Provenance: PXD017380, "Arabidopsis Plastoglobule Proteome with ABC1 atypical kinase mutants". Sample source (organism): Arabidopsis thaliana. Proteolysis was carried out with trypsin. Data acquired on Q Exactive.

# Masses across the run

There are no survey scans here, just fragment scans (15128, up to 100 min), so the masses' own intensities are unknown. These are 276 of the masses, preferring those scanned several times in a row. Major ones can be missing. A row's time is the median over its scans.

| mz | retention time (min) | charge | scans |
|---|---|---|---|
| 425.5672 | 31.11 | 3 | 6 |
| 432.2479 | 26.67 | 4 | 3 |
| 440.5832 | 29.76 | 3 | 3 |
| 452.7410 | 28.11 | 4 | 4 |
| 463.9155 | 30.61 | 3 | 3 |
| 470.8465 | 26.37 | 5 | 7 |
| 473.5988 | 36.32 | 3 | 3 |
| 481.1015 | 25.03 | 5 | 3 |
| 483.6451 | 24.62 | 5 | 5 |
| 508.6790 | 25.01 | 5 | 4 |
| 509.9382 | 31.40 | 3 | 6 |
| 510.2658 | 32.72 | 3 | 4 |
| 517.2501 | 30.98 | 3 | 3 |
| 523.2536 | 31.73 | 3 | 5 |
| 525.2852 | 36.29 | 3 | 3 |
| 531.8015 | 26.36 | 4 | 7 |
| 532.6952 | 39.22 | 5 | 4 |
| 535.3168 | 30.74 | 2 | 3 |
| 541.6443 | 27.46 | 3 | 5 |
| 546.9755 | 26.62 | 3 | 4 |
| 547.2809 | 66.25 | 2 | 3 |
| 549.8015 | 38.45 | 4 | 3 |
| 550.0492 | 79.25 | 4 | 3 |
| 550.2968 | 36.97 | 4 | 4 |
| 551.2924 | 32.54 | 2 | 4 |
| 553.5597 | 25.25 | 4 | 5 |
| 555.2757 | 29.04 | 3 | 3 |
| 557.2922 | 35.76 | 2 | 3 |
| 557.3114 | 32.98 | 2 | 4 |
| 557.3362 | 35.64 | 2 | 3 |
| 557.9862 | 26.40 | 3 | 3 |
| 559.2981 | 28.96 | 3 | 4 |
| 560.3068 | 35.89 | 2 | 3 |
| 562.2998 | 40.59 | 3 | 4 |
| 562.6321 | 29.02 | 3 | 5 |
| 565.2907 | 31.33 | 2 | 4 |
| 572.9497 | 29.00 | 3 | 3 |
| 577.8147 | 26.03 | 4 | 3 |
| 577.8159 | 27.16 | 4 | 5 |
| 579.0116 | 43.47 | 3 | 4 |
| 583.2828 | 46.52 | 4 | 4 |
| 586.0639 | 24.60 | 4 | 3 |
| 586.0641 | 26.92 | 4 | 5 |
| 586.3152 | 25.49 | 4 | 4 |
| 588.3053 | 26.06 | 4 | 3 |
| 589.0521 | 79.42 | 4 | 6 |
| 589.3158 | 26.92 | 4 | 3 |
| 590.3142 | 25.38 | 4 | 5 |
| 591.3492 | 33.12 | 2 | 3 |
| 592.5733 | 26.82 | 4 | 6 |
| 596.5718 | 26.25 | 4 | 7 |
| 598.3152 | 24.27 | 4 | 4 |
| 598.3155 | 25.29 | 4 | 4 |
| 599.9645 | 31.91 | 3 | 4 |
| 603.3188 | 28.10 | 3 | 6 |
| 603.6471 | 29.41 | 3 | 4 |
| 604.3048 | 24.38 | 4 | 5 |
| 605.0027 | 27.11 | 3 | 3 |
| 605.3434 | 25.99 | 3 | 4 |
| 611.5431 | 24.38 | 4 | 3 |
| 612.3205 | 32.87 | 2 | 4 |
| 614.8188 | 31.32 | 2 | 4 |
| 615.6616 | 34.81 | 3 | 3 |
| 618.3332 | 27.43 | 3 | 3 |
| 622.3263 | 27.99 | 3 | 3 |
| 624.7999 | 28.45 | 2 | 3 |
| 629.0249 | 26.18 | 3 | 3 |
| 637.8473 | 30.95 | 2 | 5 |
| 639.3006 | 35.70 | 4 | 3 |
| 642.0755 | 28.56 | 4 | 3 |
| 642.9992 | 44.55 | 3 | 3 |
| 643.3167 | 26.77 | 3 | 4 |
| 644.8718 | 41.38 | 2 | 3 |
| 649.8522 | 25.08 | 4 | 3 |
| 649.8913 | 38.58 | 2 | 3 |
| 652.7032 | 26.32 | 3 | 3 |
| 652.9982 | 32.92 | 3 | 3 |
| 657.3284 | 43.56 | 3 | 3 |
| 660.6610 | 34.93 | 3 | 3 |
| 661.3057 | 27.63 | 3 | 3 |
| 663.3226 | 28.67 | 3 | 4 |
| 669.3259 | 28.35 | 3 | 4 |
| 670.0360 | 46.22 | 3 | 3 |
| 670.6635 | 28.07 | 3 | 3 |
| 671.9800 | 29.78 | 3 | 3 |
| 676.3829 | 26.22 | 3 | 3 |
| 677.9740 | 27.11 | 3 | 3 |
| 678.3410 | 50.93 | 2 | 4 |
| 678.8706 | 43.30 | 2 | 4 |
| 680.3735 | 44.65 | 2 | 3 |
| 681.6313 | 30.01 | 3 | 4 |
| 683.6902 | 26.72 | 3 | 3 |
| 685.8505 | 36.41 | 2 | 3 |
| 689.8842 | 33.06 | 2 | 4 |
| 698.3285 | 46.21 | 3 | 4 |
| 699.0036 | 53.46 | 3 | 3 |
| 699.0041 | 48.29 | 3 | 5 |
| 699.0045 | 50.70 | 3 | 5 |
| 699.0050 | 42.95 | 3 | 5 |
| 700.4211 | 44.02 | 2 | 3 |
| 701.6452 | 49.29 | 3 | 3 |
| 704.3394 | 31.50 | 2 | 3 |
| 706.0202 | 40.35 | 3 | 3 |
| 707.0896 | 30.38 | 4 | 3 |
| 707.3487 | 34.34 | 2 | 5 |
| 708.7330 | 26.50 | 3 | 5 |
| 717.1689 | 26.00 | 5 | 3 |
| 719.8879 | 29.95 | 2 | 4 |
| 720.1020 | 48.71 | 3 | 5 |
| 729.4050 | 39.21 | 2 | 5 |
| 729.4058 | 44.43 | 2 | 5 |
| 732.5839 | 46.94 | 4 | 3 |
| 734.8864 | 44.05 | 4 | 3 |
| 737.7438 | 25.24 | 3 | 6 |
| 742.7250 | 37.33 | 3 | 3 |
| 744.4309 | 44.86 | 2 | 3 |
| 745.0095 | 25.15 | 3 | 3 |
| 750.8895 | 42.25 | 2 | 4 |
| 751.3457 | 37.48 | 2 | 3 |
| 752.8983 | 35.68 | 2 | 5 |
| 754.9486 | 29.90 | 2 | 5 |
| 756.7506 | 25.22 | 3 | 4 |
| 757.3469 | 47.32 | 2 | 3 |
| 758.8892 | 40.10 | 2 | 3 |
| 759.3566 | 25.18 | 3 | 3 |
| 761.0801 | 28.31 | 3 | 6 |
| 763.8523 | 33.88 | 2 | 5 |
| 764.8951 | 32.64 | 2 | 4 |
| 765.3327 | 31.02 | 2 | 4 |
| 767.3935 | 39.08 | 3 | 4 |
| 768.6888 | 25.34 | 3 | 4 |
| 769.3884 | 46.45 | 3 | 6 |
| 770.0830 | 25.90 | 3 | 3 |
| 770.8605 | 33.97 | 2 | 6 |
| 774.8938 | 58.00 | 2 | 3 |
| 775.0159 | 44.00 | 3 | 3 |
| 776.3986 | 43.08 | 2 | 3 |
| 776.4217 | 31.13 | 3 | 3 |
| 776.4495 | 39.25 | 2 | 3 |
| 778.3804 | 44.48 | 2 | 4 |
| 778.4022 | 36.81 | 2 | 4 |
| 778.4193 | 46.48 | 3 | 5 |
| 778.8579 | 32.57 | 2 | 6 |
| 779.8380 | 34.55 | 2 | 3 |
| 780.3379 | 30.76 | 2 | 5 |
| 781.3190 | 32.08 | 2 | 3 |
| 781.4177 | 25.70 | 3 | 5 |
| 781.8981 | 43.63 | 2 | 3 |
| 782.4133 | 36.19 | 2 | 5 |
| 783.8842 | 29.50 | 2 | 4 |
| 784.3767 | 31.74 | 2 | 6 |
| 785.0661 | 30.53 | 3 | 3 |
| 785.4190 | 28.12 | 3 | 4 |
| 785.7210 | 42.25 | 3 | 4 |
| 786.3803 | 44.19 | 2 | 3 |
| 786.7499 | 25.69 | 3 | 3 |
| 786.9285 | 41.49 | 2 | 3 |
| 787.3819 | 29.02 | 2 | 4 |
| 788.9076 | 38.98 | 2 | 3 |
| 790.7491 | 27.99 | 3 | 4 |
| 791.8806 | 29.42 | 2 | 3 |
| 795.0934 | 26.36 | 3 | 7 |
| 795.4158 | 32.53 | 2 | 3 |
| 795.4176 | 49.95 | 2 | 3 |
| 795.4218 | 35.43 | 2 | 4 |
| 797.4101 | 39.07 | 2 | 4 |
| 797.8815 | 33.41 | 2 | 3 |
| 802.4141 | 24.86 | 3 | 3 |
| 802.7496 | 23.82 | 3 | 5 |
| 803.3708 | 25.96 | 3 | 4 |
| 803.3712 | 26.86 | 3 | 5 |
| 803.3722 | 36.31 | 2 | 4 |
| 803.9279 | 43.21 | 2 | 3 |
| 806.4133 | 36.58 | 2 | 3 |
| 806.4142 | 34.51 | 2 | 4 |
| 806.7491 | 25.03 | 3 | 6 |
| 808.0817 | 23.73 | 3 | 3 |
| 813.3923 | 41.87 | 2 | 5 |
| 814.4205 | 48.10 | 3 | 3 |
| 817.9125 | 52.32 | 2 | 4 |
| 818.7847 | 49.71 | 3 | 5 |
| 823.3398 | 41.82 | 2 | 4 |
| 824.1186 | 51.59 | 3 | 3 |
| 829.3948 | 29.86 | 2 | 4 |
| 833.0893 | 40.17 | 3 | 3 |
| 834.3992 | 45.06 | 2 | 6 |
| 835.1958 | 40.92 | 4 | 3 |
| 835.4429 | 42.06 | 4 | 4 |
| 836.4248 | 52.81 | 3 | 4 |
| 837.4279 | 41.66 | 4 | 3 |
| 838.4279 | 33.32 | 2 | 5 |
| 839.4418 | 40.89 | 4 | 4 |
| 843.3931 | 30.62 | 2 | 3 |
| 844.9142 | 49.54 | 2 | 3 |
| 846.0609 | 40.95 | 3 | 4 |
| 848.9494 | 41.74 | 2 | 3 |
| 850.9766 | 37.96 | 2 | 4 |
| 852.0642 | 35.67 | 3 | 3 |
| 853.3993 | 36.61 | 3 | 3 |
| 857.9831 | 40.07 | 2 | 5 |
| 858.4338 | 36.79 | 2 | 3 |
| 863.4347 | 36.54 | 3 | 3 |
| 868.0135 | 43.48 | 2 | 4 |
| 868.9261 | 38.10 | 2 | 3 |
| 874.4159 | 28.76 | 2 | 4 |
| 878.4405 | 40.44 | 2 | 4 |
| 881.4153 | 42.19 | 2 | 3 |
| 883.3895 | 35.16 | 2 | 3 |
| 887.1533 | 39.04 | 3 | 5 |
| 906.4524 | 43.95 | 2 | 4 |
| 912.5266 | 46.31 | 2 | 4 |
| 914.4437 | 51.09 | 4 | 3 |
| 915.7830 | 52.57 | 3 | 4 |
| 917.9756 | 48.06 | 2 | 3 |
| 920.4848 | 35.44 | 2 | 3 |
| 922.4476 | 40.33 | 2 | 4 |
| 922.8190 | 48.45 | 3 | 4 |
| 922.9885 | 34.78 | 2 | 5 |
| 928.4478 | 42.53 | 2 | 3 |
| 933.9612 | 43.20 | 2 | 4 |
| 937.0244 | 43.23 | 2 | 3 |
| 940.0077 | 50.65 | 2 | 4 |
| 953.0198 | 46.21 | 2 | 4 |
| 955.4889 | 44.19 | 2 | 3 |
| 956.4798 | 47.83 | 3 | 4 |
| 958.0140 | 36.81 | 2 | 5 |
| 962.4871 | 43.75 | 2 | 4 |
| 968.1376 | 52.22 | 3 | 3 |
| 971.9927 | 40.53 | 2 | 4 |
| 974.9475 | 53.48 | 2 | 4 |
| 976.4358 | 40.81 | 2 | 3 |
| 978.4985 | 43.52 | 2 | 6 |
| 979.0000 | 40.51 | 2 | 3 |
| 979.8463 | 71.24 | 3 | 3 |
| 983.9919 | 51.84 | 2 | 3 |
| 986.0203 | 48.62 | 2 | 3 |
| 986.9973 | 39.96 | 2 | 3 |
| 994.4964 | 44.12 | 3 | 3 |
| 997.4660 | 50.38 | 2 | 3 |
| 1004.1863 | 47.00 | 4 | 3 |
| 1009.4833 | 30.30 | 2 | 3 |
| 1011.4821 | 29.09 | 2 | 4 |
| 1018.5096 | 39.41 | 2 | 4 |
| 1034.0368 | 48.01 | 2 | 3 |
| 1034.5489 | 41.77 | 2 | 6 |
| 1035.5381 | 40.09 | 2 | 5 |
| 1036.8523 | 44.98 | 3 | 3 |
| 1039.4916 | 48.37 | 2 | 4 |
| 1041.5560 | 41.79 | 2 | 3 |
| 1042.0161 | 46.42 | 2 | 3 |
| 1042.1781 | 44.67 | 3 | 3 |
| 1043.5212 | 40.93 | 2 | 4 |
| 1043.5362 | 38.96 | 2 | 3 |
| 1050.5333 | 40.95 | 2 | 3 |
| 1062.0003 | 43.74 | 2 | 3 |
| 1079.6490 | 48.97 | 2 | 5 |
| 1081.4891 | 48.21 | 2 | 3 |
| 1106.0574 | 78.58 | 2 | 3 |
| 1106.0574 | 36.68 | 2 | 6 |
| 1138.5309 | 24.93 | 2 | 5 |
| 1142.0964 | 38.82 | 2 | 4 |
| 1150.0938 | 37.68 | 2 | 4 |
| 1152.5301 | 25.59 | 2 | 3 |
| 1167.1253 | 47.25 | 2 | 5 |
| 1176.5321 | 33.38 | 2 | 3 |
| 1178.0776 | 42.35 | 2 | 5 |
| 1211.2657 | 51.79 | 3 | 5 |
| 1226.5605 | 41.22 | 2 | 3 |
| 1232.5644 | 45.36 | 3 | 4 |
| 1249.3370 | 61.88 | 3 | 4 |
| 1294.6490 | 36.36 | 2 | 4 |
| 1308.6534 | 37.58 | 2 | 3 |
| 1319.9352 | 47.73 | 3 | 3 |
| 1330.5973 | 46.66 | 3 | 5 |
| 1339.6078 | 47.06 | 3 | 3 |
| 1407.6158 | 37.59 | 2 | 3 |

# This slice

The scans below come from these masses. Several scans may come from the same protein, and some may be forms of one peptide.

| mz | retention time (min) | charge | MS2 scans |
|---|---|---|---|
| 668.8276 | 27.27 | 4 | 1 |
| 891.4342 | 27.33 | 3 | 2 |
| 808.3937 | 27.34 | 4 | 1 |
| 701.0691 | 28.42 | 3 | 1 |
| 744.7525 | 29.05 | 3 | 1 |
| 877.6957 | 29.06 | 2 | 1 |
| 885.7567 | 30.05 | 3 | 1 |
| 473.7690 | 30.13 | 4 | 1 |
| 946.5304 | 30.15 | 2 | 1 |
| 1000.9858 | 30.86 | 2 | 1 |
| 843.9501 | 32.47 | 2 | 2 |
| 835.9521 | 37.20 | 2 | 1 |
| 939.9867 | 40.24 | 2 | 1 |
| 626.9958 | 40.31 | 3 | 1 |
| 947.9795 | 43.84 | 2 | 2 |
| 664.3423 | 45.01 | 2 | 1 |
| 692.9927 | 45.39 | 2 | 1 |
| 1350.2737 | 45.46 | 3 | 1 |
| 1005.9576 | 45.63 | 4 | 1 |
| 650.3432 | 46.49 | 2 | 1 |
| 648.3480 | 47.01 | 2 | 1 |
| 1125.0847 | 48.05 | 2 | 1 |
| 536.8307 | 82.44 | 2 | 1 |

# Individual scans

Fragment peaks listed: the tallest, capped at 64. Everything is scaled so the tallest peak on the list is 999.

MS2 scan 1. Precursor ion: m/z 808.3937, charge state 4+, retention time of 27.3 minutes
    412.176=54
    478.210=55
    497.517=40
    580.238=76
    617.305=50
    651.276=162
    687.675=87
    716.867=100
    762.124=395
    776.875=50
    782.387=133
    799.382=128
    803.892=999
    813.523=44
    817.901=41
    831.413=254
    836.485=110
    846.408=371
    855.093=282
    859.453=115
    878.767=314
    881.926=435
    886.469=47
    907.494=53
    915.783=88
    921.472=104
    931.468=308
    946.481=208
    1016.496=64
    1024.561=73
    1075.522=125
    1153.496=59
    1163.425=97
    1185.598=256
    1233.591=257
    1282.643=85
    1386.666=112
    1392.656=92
Candidate sequences:
1) QGPGEQAAGSASEAKVAGATASASAESGPKVSEDK, 90%
Protein: Uncharacterized protein At2g27730, mitochondrial (At2g27730, Q9ZUX4)
Ions assigned: 478.21 y4, 580.24 b6-NH3, 617.31 y12^2, 651.28 b7-NH3, 687.68 y22^3, 762.12 y33^4, 782.39 y16^2, 803.89 prec-H2O^4, 817.90 y17^2, 831.41 y27^3, 846.41 y18^2, 855.09 y28^3, 859.45 y8, 878.77 y29^3, 881.93 y19^2, 931.47 y20^2, 946.48 y9, 1075.52 y10, 1153.50 b13-NH3, 1233.59 y12

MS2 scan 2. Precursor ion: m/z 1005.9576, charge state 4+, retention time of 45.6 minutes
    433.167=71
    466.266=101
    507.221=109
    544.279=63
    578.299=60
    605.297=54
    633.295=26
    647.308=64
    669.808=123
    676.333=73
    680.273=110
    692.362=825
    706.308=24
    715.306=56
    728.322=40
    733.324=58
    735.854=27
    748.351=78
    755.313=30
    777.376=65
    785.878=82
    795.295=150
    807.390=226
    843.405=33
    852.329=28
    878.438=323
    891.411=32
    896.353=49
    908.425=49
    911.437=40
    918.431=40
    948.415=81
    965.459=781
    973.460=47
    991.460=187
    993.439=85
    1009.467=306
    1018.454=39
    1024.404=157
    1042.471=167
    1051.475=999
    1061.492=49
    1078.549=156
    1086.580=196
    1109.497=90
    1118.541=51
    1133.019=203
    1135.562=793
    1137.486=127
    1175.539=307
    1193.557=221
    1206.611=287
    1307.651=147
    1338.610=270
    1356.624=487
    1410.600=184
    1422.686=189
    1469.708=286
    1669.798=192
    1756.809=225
Candidate sequences:
1) YLGPFSENTPSYLTGEYPGDYGW[+3.9949]DTAGLSADPETFAK, 85%
2) another sequence or form, 15%
Protein: Chlorophyll a-b binding protein 2.2, chloroplastic (LHCB2.2, Q9S7J7) (or a close relative)
Ions assigned: 466.27 y4, 578.30 b5, 647.31 b6-H2O, 680.27 PGDYGW[+3.9949] internal, 692.36 y6, 807.39 y7, 878.44 y8, 891.41 b8-NH3, 908.43 b8, 948.42 y9-NH3, 965.46 y9, 991.46 b9-H2O, 1009.47 b9, 1042.47 y20-H2O^2, 1051.48 y20^2, 1078.55 y10, 1118.54 y11-NH3, 1133.02 y21^2, 1135.56 y11, 1175.54 b11-H2O, 1193.56 b11, 1206.61 y12, 1307.65 y13, 1338.61 b12-H2O, 1356.62 b12, 1422.69 y14, 1469.71 b13, 1669.80 y16, 1756.81 b16

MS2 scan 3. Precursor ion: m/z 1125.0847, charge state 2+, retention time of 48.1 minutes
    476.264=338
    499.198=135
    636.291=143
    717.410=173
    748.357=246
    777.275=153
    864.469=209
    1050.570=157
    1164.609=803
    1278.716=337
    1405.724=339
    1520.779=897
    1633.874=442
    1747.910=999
Candidate sequences:
1) TTEGLNLDQLNSVFAAVGFPR, 90%
Protein: GCN5-related N-acetyltransferase 1, chloroplastic (SNAT2, Q9C666)
Ions assigned: 476.26 y4, 717.41 y7, 864.47 y8, 1050.57 y10, 1164.61 y11, 1520.78 y14, 1633.87 y15, 1747.91 y16

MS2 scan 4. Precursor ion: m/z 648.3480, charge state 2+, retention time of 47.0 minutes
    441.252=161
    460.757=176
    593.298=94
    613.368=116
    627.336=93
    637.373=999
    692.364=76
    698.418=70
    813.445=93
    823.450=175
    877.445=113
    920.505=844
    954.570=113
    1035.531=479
Candidate sequences:
1) LFDPWPVFFK, 99%
Protein: ATP synthase small subunit 6-A, mitochondrial (ATP6, P0DO44)
Ions assigned: 441.25 y3, 460.76 y7^2, 627.34 PWPVF internal, 637.37 y5, 823.45 y6, 920.51 y7, 1035.53 y8

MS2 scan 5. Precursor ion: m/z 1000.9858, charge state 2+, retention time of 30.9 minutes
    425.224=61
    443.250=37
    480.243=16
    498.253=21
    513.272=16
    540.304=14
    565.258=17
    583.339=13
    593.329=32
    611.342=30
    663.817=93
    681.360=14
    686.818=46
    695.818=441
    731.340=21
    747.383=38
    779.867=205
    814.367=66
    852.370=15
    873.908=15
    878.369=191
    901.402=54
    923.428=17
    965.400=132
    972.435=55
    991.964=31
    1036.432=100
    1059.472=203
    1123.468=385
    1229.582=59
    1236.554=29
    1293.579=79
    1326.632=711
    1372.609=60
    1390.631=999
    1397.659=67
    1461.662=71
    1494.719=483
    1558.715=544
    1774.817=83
Candidate sequences:
1) LLSEPAPGISASPSEENM[+15.9949]R, 99%
Protein: Ubiquitin-conjugating enzyme E2 36 (UBC36, Q9FZ48)
Ions assigned: 443.25 b4, 540.30 b5, 593.33 b6-H2O, 611.34 b6, 663.82 y13-CH4SO^2, 686.82 y13-H2O^2, 695.82 y13^2, 731.34 y14^2, 779.87 y15^2, 814.37 y7-CH4SO, 878.37 y7, 901.40 y8-CH4SO, 965.40 y8, 972.44 y9-CH4SO, 1036.43 y9, 1059.47 y10-CH4SO, 1123.47 y10, 1229.58 y12-CH4SO, 1236.55 y11, 1293.58 y12, 1326.63 y13-CH4SO, 1372.61 y13-H2O, 1390.63 y13, 1397.66 y14-CH4SO, 1461.66 y14, 1494.72 y15-CH4SO, 1558.72 y15, 1774.82 y17

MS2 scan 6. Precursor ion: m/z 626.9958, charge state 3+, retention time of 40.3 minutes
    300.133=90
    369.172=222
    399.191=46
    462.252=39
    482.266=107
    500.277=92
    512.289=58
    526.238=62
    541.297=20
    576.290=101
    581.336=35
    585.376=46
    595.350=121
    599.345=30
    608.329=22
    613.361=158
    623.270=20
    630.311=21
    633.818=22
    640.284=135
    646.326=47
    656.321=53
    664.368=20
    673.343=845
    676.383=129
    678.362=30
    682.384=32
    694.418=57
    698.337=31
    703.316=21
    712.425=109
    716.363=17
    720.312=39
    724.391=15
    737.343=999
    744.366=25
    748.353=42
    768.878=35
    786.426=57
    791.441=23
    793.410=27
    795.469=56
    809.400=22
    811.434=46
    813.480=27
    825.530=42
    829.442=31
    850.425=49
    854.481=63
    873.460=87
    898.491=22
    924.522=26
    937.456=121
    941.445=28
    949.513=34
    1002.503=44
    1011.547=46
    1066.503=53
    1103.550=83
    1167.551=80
Candidate sequences:
1) TVIEGLVTESLPNGM[+15.9949]FR, 99%
Protein: Translation initiation factor IF-1, chloroplastic (At4g11175, O82499)
Ions assigned: 369.17 y6^2, 482.27 b5-H2O, 500.28 b5, 526.24 y4, 576.29 y5-CH4SO, 595.35 b6-H2O, 613.36 b6, 623.27 y5-NH3, 633.82 y11^2, 640.28 y5, 673.34 y6-CH4SO, 694.42 b7-H2O, 712.43 b7, 720.31 y6-NH3, 737.34 y6, 786.43 y7-CH4SO, 795.47 b8-H2O, 813.48 b8, 850.43 y7, 873.46 y8-CH4SO, 924.52 b9-H2O, 937.46 y8, 1002.50 y9-CH4SO, 1011.55 b10-H2O, 1066.50 y9, 1103.55 y10-CH4SO, 1167.55 y10

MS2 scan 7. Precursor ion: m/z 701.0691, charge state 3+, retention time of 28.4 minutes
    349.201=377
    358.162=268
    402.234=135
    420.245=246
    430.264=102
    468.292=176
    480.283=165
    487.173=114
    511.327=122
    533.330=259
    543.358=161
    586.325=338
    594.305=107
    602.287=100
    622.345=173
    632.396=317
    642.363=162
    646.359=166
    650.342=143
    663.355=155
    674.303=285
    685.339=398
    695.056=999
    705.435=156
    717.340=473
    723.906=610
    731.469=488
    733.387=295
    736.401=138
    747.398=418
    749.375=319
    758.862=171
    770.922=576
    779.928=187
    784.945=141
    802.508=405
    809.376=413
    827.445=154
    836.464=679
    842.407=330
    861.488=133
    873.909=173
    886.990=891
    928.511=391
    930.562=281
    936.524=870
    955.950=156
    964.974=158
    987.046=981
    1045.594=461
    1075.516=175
Candidate sequences:
1) KTVTIQAADKDQAVVLATTK, 99%
Protein: Large ribosomal subunit protein eL28z (RPL28A, O82204)
Ions assigned: 349.20 y3, 402.23 y4-H2O, 420.25 y4, 430.26 b4, 533.33 y5, 543.36 b5, 586.33 b11^2, 632.40 y6, 650.34 b12^2, 695.06 prec-H2O^3, 731.47 y7, 770.92 y15-H2O^2, 779.93 y15^2, 784.95 b15^2, 802.51 y8, 836.46 y16^2, 886.99 y17^2, 928.51 b9, 930.56 y9, 936.52 y18^2, 987.05 y19^2, 1045.59 y10

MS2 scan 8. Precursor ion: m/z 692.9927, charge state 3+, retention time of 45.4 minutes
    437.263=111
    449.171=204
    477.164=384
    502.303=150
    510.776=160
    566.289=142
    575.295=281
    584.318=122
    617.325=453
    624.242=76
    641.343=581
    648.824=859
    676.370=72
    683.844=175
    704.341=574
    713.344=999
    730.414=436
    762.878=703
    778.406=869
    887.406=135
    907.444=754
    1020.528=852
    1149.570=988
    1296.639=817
Candidate sequences:
1) YEEMVEFM[+15.9949]EKVAE[+14.0157]AVDK, 20%
2) YEEMVEFM[+15.9949]EKVAEAVD[+14.0157]K, 10%
3) YEEMVEFM[+15.9949]E[+14.0157]KVAEAVDK, 5%
4) another sequence or form, 65%
Same sequence; the site is what is uncertain.
Protein: 14-3-3-like protein GF14 phi (GRF4, P46077), if the peptide is right
Ions assigned for the first candidate: 566.29 y10-H2O^2, 575.30 y5, 648.82 y11^2, 704.34 y12-H2O^2, 713.34 y12^2, 762.88 y13^2, 1149.57 y10, 1296.64 y11

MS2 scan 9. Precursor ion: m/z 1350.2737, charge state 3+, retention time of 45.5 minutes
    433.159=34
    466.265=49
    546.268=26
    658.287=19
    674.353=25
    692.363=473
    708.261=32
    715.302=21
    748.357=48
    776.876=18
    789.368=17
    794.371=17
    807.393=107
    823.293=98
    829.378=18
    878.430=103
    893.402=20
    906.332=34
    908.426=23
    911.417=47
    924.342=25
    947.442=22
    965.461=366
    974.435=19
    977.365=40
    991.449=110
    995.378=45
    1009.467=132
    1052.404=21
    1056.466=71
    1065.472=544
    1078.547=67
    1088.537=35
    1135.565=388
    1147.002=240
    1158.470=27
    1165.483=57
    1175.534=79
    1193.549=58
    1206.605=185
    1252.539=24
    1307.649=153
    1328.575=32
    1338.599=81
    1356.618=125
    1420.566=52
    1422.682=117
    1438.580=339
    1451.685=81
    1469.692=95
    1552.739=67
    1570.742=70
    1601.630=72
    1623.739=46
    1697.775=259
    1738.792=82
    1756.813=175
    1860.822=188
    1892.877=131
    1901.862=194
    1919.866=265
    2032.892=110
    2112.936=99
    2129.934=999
Relative to scan 2, the neutral mass is about 28.00 Da heavier. The peaks in common include that scan's y7, y8, y9, y10, y11, y12, y13 and y14. Shifted by that mass, divided by the ion's charge: that scan's y16 to 1697.78, y20^2 to 1065.47, y21^2 to 1147.00.
Candidate sequences:
1) YLGPFSENTPSYLTGEYPGDYGW[+31.9898]DTAGLSADPETFAK, 90%
Protein: Chlorophyll a-b binding protein 2.2, chloroplastic (LHCB2.2, Q9S7J7) (or a close relative)
Ions assigned: 466.27 y4, 674.35 y6-H2O, 692.36 y6, 708.26 PGDYGW[+31.9898] internal, 794.37 b7, 807.39 y7, 878.43 y8, 908.43 b8, 947.44 y9-H2O, 965.46 y9, 991.45 b9-H2O, 1009.47 b9, 1056.47 y20-H2O^2, 1065.47 y20^2, 1078.55 y10, 1135.57 y11, 1147.00 y21^2, 1175.53 b11-H2O, 1193.55 b11, 1206.61 y12, 1307.65 y13, 1338.60 b12-H2O, 1356.62 b12, 1422.68 y14, 1451.69 b13-H2O, 1469.69 b13, 1552.74 b14-H2O, 1570.74 b14, 1623.74 y15-NH3, 1697.78 y16, 1738.79 b16-H2O, 1756.81 b16, 1860.82 y17, 1901.86 b17-H2O, 1919.87 b17, 2032.89 y19, 2112.94 y20-NH3, 2129.93 y20

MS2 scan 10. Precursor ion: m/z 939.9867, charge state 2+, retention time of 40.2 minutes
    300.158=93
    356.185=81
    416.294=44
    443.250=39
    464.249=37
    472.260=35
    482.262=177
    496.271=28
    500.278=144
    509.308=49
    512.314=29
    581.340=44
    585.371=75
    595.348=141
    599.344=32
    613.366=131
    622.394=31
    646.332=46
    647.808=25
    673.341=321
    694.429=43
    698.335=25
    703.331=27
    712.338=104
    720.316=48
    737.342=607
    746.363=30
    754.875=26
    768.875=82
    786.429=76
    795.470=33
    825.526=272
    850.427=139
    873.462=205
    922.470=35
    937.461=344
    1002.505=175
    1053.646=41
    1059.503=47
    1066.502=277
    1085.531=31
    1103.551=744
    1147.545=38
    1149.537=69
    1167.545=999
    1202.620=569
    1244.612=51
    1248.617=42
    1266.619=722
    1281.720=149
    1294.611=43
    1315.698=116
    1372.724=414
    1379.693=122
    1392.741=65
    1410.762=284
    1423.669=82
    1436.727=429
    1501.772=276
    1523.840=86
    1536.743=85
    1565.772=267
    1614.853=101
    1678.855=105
The same neutral mass as scan 6, at another charge and at about the same time. Shared peaks include that scan's b5, b6, y6, y7, y8, y9 and y10.
Candidate sequences:
1) TVIEGLVTESLPNGM[+15.9949]FR, 99%
Protein: Translation initiation factor IF-1, chloroplastic (At4g11175, O82499)
Ions assigned: 300.16 IEG internal, 443.25 b4, 482.26 b5-H2O, 500.28 b5, 595.35 b6-H2O, 613.37 b6, 673.34 y6-CH4SO, 720.32 y6-NH3, 737.34 y6, 786.43 y7-CH4SO, 795.47 b8-H2O, 850.43 y7, 873.46 y8-CH4SO, 937.46 y8, 1002.51 y9-CH4SO, 1066.50 y9, 1103.55 y10-CH4SO, 1149.54 y10-H2O, 1167.55 y10, 1202.62 y11-CH4SO, 1248.62 y11-H2O, 1266.62 y11, 1315.70 y12-CH4SO, 1372.72 y13-CH4SO, 1379.69 y12, 1392.74 b14-H2O, 1410.76 b14, 1436.73 y13, 1501.77 y14-CH4SO, 1565.77 y14, 1614.85 y15-CH4SO, 1678.86 y15

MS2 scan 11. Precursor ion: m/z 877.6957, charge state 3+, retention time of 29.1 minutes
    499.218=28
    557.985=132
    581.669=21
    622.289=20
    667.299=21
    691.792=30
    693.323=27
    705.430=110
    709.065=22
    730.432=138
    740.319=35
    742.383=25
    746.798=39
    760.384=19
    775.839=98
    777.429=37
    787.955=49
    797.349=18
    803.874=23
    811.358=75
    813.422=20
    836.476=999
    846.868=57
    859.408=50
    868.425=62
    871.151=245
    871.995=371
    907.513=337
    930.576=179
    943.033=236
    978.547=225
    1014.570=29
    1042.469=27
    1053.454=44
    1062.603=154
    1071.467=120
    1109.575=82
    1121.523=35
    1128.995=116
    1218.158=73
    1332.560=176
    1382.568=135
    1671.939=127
Candidate sequences: no reliable match

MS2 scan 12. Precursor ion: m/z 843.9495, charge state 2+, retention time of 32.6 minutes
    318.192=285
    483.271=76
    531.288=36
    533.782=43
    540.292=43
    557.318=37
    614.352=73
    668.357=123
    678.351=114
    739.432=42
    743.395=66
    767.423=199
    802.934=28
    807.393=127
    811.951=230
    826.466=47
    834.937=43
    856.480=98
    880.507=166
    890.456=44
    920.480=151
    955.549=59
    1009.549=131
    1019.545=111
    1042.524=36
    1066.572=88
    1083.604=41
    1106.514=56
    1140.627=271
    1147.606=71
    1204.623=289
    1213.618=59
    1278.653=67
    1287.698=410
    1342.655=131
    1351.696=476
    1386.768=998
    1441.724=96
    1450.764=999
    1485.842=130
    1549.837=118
Candidate sequences:
1) HVVFGQVIEGM[+15.9949]EVVK, 99%
Protein: Photosynthetic NDH subunit of lumenal location 5, chloroplastic (PNSL5, Q9ASS6)
Ions assigned: 318.19 b3-H2O, 483.27 b4, 540.29 b5, 614.35 y6-CH4SO, 668.36 b6, 678.35 y6, 739.43 a7, 743.40 y7-CH4SO, 767.42 b7, 807.39 y7, 811.95 prec-CH4SO^2, 834.94 prec-H2O^2, 856.48 y8-CH4SO, 880.51 b8, 920.48 y8, 955.55 y9-CH4SO, 1009.55 b9, 1019.55 y9, 1066.57 b10, 1083.60 y10-CH4SO, 1140.63 y11-CH4SO, 1147.61 y10, 1204.62 y11, 1213.62 b11, 1278.65 b12-CH4SO, 1287.70 y12-CH4SO, 1342.66 b12, 1351.70 y12, 1386.77 y13-CH4SO, 1441.72 b13, 1450.76 y13, 1485.84 y14-CH4SO, 1549.84 y14

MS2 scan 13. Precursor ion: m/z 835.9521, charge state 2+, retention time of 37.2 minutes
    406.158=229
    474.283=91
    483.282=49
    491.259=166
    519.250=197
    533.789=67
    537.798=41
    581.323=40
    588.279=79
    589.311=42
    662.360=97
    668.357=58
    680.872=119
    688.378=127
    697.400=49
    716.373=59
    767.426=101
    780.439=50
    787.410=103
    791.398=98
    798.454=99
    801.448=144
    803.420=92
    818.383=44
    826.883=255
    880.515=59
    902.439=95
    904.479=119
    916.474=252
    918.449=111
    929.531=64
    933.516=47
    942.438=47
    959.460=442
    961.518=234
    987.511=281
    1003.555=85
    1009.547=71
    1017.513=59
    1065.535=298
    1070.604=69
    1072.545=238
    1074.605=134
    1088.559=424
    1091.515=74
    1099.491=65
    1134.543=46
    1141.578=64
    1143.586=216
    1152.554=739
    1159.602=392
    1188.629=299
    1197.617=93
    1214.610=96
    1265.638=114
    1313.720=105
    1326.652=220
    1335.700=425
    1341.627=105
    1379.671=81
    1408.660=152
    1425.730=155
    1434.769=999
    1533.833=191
Against scan 12, this peptide measures about 15.99 Da lighter. The peaks in common include scan 12's b6, b7, b8 and b9. Shifted by that mass: scan 12's b11 to 1197.62, b12 to 1326.65, b13 to 1425.73, y6 to 662.36, y7 to 791.40.
Candidate sequences:
1) HVVFGQVIEGMEVVK, 99%
Protein: Photosynthetic NDH subunit of lumenal location 5, chloroplastic (PNSL5, Q9ASS6)
Ions assigned: 474.28 y4, 533.79 b10^2, 662.36 y6, 668.36 b6, 767.43 b7, 791.40 y7, 880.52 b8, 904.48 y8, 1003.56 y9, 1009.55 b9, 1188.63 y11, 1197.62 b11, 1326.65 b12, 1335.70 y12, 1425.73 b13, 1434.77 y13, 1533.83 y14

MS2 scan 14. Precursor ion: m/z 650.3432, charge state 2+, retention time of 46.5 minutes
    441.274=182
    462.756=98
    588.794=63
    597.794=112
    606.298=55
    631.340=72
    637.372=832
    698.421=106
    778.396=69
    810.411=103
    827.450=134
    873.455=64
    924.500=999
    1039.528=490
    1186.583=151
Against scan 4, the neutral mass is about 3.99 Da heavier. The peaks in common include scan 4's y5. Shifted by that mass, divided by the ion's charge: scan 4's y6 to 827.45, y7 to 924.50, y7^2 to 462.76, y8 to 1039.53.
Candidate sequences:
1) LFDPW[+3.9949]PVFFK, 90%
Protein: ATP synthase small subunit 6-A, mitochondrial (ATP6, P0DO44)
Ions assigned: 462.76 y7^2, 637.37 y5, 778.40 PW[+3.9949]PVFF internal, 810.41 y6-NH3, 827.45 y6, 924.50 y7, 1039.53 y8, 1186.58 y9

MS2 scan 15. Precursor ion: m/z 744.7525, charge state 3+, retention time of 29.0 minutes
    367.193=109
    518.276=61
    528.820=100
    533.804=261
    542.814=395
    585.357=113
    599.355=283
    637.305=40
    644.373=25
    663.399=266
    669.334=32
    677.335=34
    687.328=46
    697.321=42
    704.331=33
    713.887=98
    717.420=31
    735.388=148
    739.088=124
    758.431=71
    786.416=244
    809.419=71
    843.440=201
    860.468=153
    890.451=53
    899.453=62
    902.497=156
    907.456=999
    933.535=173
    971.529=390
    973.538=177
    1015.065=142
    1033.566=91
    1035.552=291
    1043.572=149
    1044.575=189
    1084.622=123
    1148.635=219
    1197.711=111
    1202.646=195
Candidate sequences:
1) SGPRSTTVGKLLKPLNSEYGK, 99%
Protein: Photosystem II reaction center protein H (psbH, P56780)
Ions assigned: 367.19 y3, 518.28 y9^2, 533.80 b11-H2O^2, 542.81 b11^2, 599.36 b12^2, 663.40 b13^2, 669.33 b7-H2O, 697.32 y6, 704.33 PLNSEY internal, 739.09 prec-NH3^3, 786.42 b8, 843.44 b9, 907.46 y8, 933.54 b18^2, 971.53 b10, 1015.07 b19^2, 1035.55 y9, 1043.57 b20^2, 1084.62 b11, 1148.64 y10, 1197.71 b12

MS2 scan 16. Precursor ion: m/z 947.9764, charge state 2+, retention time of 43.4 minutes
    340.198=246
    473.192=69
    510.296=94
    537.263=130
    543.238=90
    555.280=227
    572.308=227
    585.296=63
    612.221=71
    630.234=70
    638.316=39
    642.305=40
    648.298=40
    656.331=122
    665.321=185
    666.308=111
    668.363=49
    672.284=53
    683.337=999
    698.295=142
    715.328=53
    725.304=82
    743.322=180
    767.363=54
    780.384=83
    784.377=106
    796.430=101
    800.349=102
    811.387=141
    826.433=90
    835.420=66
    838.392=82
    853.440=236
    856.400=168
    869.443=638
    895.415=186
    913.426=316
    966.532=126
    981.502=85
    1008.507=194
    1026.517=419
Candidate sequences:
1) AEAGGDELLGLPLESQQPA, 90%
Protein: Small ribosomal subunit protein uS17c (RPS17, P16180)
Ions assigned: 555.28 PLESQ internal, 612.22 b7-H2O, 630.23 b7, 683.34 PLESQQ internal, 715.33 a8, 725.30 b8-H2O, 743.32 b8, 838.39 b9-H2O, 856.40 b9, 869.44 y8, 895.42 b10-H2O, 913.43 b10, 1008.51 b11-H2O, 1026.52 b11

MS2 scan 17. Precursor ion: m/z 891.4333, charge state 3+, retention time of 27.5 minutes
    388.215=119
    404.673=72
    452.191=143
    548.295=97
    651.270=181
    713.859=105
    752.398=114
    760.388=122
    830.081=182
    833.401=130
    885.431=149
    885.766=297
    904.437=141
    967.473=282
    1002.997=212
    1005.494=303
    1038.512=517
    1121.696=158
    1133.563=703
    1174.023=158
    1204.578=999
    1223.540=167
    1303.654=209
Candidate sequences:
1) QGPGEQAAGSASEAKVAGATASASAESGPK, 90%
Protein: Uncharacterized protein At2g27730, mitochondrial (At2g27730, Q9ZUX4)
Ions assigned: 388.22 y4, 651.27 b7-NH3, 833.40 y9, 885.43 prec-H2O^3, 885.77 prec-NH3^3, 904.44 y10, 967.47 y22^2, 1003.00 y23^2, 1005.49 y11, 1038.51 y24^2, 1133.56 y13, 1204.58 y14, 1223.54 b14-H2O, 1303.65 y15

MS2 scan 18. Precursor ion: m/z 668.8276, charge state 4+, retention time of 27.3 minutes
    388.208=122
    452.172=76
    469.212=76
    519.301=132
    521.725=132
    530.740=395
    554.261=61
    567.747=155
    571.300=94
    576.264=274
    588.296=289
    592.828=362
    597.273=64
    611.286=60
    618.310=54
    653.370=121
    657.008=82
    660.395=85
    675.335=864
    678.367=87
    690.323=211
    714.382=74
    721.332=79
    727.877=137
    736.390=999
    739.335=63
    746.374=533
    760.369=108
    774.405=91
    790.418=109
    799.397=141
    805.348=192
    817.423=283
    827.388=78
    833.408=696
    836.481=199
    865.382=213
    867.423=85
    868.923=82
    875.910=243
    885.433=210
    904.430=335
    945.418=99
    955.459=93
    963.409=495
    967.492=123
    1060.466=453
The same neutral mass as scan 17, in a different charge state and at about the same time. Recurring here: that scan's y9, y10 and y22^2.
Candidate sequences:
1) QGPGEQAAGSASEAKVAGATASASAESGPK, 90%
Protein: Uncharacterized protein At2g27730, mitochondrial (At2g27730, Q9ZUX4)
Ions assigned: 452.17 b5-NH3, 469.21 b5, 554.26 PGEQAA internal, 588.30 y6, 597.27 b6, 675.34 y7, 721.33 b8-H2O, 739.34 b8, 746.37 y8, 833.41 y9, 865.38 b10-H2O, 875.91 b20-H2O^2, 904.43 y10, 955.46 b22-NH3^2, 967.49 y22^2

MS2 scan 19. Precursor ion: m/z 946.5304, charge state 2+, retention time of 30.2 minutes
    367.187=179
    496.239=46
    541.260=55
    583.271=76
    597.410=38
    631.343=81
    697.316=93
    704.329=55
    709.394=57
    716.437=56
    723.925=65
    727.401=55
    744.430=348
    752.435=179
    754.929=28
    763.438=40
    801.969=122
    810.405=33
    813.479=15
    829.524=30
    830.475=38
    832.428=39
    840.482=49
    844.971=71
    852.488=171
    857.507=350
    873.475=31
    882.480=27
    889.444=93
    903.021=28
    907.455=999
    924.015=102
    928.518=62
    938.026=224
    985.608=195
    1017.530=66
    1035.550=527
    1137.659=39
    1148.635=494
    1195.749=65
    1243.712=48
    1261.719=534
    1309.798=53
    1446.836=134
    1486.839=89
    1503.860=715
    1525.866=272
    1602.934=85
Relative to scan 15, this peptide measures about 340.19 Da lighter. Shared peaks include scan 15's y6, y8, y9 and y10. Moved by the same mass, divided by the ion's charge: scan 15's b10 to 631.34 (b6 here), b11 to 744.43 (b7 here), b12 to 857.51 (b8 here), b18^2 to 763.44 (b14^2 here), b19^2 to 844.97 (b15^2 here).
Candidate sequences:
1) STTVGK[+57.0215]LLKPLNSEYGK, 90%
Protein: Photosystem II reaction center protein H (psbH, P56780)
Ions assigned: 496.24 y4, 541.26 PLNSE internal, 583.27 y5, 631.34 b6, 697.32 y6, 704.33 PLNSEY internal, 716.44 a7, 723.93 y12^2, 727.40 b7-NH3, 744.43 b7, 752.44 y13^2, 754.93 b14-NH3^2, 763.44 b14^2, 801.97 y14^2, 810.41 y7, 829.52 a8, 840.48 b8-NH3, 844.97 b15^2, 852.49 y15^2, 857.51 b8, 873.48 b16^2, 889.44 y8-H2O, 903.02 y16^2, 907.46 y8, 938.03 prec-NH3^2, 985.61 b9, 1017.53 y9-H2O, 1035.55 y9, 1148.64 y10, 1195.75 b11, 1243.71 y11-H2O, 1261.72 y11, 1309.80 b12, 1446.84 y12, 1486.84 y13-NH3, 1503.86 y13, 1525.87 b14, 1602.93 y14

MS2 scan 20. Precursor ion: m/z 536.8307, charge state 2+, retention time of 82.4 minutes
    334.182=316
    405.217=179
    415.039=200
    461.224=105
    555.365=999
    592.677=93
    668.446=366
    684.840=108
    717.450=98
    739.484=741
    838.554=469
Candidate sequences:
1) SFVALPVIAR, 90%
Protein: Small ribosomal subunit protein uS17c (RPS17, P16180)
Ions assigned: 334.18 b3, 405.22 b4, 555.37 y5, 668.45 y6, 739.48 y7, 838.55 y8

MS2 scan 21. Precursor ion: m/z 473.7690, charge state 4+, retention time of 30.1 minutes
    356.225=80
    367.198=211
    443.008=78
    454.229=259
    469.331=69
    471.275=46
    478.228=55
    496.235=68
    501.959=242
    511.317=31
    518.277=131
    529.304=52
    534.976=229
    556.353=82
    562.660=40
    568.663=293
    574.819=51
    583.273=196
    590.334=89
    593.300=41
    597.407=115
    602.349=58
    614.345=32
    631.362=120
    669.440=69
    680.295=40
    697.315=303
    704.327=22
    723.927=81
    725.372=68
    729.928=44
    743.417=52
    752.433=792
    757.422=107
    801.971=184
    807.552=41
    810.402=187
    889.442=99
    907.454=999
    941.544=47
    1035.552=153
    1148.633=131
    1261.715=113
Same neutral mass as scan 19, at another charge and at about the same time. The peaks in common include that scan's y7, y8, y9, y10, y11, y12^2, y13^2 and y14^2.
Candidate sequences:
1) STTVGK[+57.0215]LLKPLNSEYGK, 90%
Protein: Photosystem II reaction center protein H (psbH, P56780)
Ions assigned: 367.20 y3, 454.23 y8^2, 478.23 y4-H2O, 501.96 y13^3, 518.28 y9^2, 534.98 y14^3, 568.66 y15^3, 574.82 y10^2, 583.27 y5, 602.35 y16^3, 631.36 y11^2, 680.30 y6-NH3, 697.32 y6, 704.33 PLNSEY internal, 723.93 y12^2, 743.42 y13-H2O^2, 752.43 y13^2, 801.97 y14^2, 810.40 y7, 889.44 y8-H2O, 907.45 y8, 1035.55 y9, 1148.63 y10, 1261.72 y11

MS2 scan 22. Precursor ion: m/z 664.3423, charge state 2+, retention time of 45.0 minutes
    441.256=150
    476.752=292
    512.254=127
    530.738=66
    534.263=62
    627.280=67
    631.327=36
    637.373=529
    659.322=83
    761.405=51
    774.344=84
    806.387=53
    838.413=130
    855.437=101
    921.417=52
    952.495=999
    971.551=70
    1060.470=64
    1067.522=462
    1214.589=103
Relative to scan 4, the neutral mass is about 31.99 Da heavier. Shared peaks include scan 4's y3 and y5. Moved by the same mass, divided by the ion's charge: scan 4's y6 to 855.44, y7 to 952.50, y7^2 to 476.75, y8 to 1067.52.
Candidate sequences:
1) LFDPW[+31.9898]PVFFK, 90%
Protein: ATP synthase small subunit 6-A, mitochondrial (ATP6, P0DO44)
Ions assigned: 441.26 y3, 476.75 y7^2, 512.25 PW[+31.9898]PV internal, 534.26 y8^2, 637.37 y5, 659.32 PW[+31.9898]PVF internal, 806.39 PW[+31.9898]PVFF internal, 838.41 y6-NH3, 855.44 y6, 952.50 y7, 1067.52 y8, 1214.59 y9

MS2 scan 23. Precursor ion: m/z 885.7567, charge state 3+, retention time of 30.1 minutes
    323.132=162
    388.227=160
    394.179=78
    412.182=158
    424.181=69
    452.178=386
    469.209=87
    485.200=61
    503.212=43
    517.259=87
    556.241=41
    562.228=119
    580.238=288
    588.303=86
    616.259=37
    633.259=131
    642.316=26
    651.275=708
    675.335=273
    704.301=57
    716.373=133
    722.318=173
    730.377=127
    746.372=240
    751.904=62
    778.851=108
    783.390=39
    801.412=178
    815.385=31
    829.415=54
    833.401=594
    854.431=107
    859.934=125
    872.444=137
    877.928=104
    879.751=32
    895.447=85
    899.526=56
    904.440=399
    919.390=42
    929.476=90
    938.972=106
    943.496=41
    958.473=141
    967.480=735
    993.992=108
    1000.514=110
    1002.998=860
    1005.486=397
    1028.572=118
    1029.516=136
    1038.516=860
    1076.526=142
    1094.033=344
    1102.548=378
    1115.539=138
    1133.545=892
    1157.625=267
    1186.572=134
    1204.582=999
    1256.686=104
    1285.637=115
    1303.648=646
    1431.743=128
Against scan 17, the neutral mass is about 17.03 Da lighter. The peaks in common include that scan's y10, y11, y13, y14, y15, y22^2, y23^2 and y24^2.
Candidate sequences:
1) [-17.0265]-QGPGEQAAGSASEAKVAGATASASAESGPK, 99%
Protein: Uncharacterized protein At2g27730, mitochondrial (At2g27730, Q9ZUX4)
Ions assigned: 323.13 b4, 412.18 PGEQ internal, 424.18 a5, 452.18 b5, 517.26 y5, 562.23 b6-H2O, 580.24 b6, 588.30 y6, 633.26 b7-H2O, 651.28 b7, 675.34 y7, 704.30 b8-H2O, 716.37 y16^2, 722.32 b8, 746.37 y8, 751.90 y17^2, 815.39 y9-H2O, 833.40 y9, 859.93 y19^2, 879.75 prec-H2O^3, 895.45 y20^2, 904.44 y10, 919.39 b11-H2O, 938.97 y21^2, 958.47 y22-H2O^2, 967.48 y22^2, 993.99 y23-H2O^2, 1003.00 y23^2, 1005.49 y11, 1029.52 y24-H2O^2, 1038.52 y24^2, 1076.53 y12, 1094.03 y25-NH3^2, 1102.55 y25^2, 1115.54 y13-H2O, 1133.55 y13, 1186.57 y14-H2O, 1204.58 y14, 1285.64 y15-H2O, 1303.65 y15, 1431.74 y16

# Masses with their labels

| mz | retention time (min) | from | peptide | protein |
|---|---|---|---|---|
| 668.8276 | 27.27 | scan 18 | QGPGEQAAGSASEAKVAGATASASAESGPK | At2g27730 |
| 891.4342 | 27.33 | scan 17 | QGPGEQAAGSASEAKVAGATASASAESGPK | At2g27730 |
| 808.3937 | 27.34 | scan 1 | QGPGEQAAGSASEAKVAGATASASAESGPKVSEDK | At2g27730 |
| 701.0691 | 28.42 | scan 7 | KTVTIQAADKDQAVVLATTK | RPL28A |
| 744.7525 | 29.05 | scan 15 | SGPRSTTVGKLLKPLNSEYGK | psbH |
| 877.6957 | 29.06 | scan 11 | no label | - |
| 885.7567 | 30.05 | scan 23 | [-17.0265]-QGPGEQAAGSASEAKVAGATASASAESGPK | At2g27730 |
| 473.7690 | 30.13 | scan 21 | STTVGK[+57.0215]LLKPLNSEYGK | psbH |
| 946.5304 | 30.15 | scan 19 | STTVGK[+57.0215]LLKPLNSEYGK | psbH |
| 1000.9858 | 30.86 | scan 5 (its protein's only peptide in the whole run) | LLSEPAPGISASPSEENM[+15.9949]R | UBC36 (rests on one peptide) |
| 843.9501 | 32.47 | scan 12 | HVVFGQVIEGM[+15.9949]EVVK | PNSL5 |
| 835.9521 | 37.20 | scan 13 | HVVFGQVIEGMEVVK | PNSL5 |
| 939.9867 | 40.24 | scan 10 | TVIEGLVTESLPNGM[+15.9949]FR | At4g11175 |
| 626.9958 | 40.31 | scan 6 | TVIEGLVTESLPNGM[+15.9949]FR | At4g11175 |
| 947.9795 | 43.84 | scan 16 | AEAGGDELLGLPLESQQPA | RPS17 |
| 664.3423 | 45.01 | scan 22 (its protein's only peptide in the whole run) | LFDPW[+31.9898]PVFFK | ATP6 (rests on one peptide) |
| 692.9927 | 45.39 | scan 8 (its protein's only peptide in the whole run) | YEEMVEFM[+15.9949]EKVAE[+14.0157]AVDK (only a guess) | GRF4, if the peptide is right (rests on one peptide) |
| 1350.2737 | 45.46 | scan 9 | YLGPFSENTPSYLTGEYPGDYGW[+31.9898]DTAGLSADPETFAK | LHCB2.2 (or a close relative) |
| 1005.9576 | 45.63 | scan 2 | YLGPFSENTPSYLTGEYPGDYGW[+3.9949]DTAGLSADPETFAK | LHCB2.2 (or a close relative) |
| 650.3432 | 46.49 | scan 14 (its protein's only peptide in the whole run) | LFDPW[+3.9949]PVFFK | ATP6 (rests on one peptide) |
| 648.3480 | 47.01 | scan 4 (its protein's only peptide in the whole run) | LFDPWPVFFK | ATP6 (rests on one peptide) |
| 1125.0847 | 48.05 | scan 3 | TTEGLNLDQLNSVFAAVGFPR | SNAT2 |
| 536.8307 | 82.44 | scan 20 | SFVALPVIAR | RPS17 |

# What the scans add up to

- Scans 1, 17, 18 and 23: 2 peptides of Uncharacterized protein At2g27730, mitochondrial (At2g27730, Q9ZUX4). These scans cover residues 46-80 of its 113 residues.
- Scans 15, 19 and 21: 2 peptides of Photosystem II reaction center protein H (psbH, P56780). These scans cover residues 12-32 of its 73 residues.
- Scans 16 and 20: 2 peptides of Small ribosomal subunit protein uS17c (RPS17, P16180). These scans cover residues 117-126 and 131-149 of its 149 residues.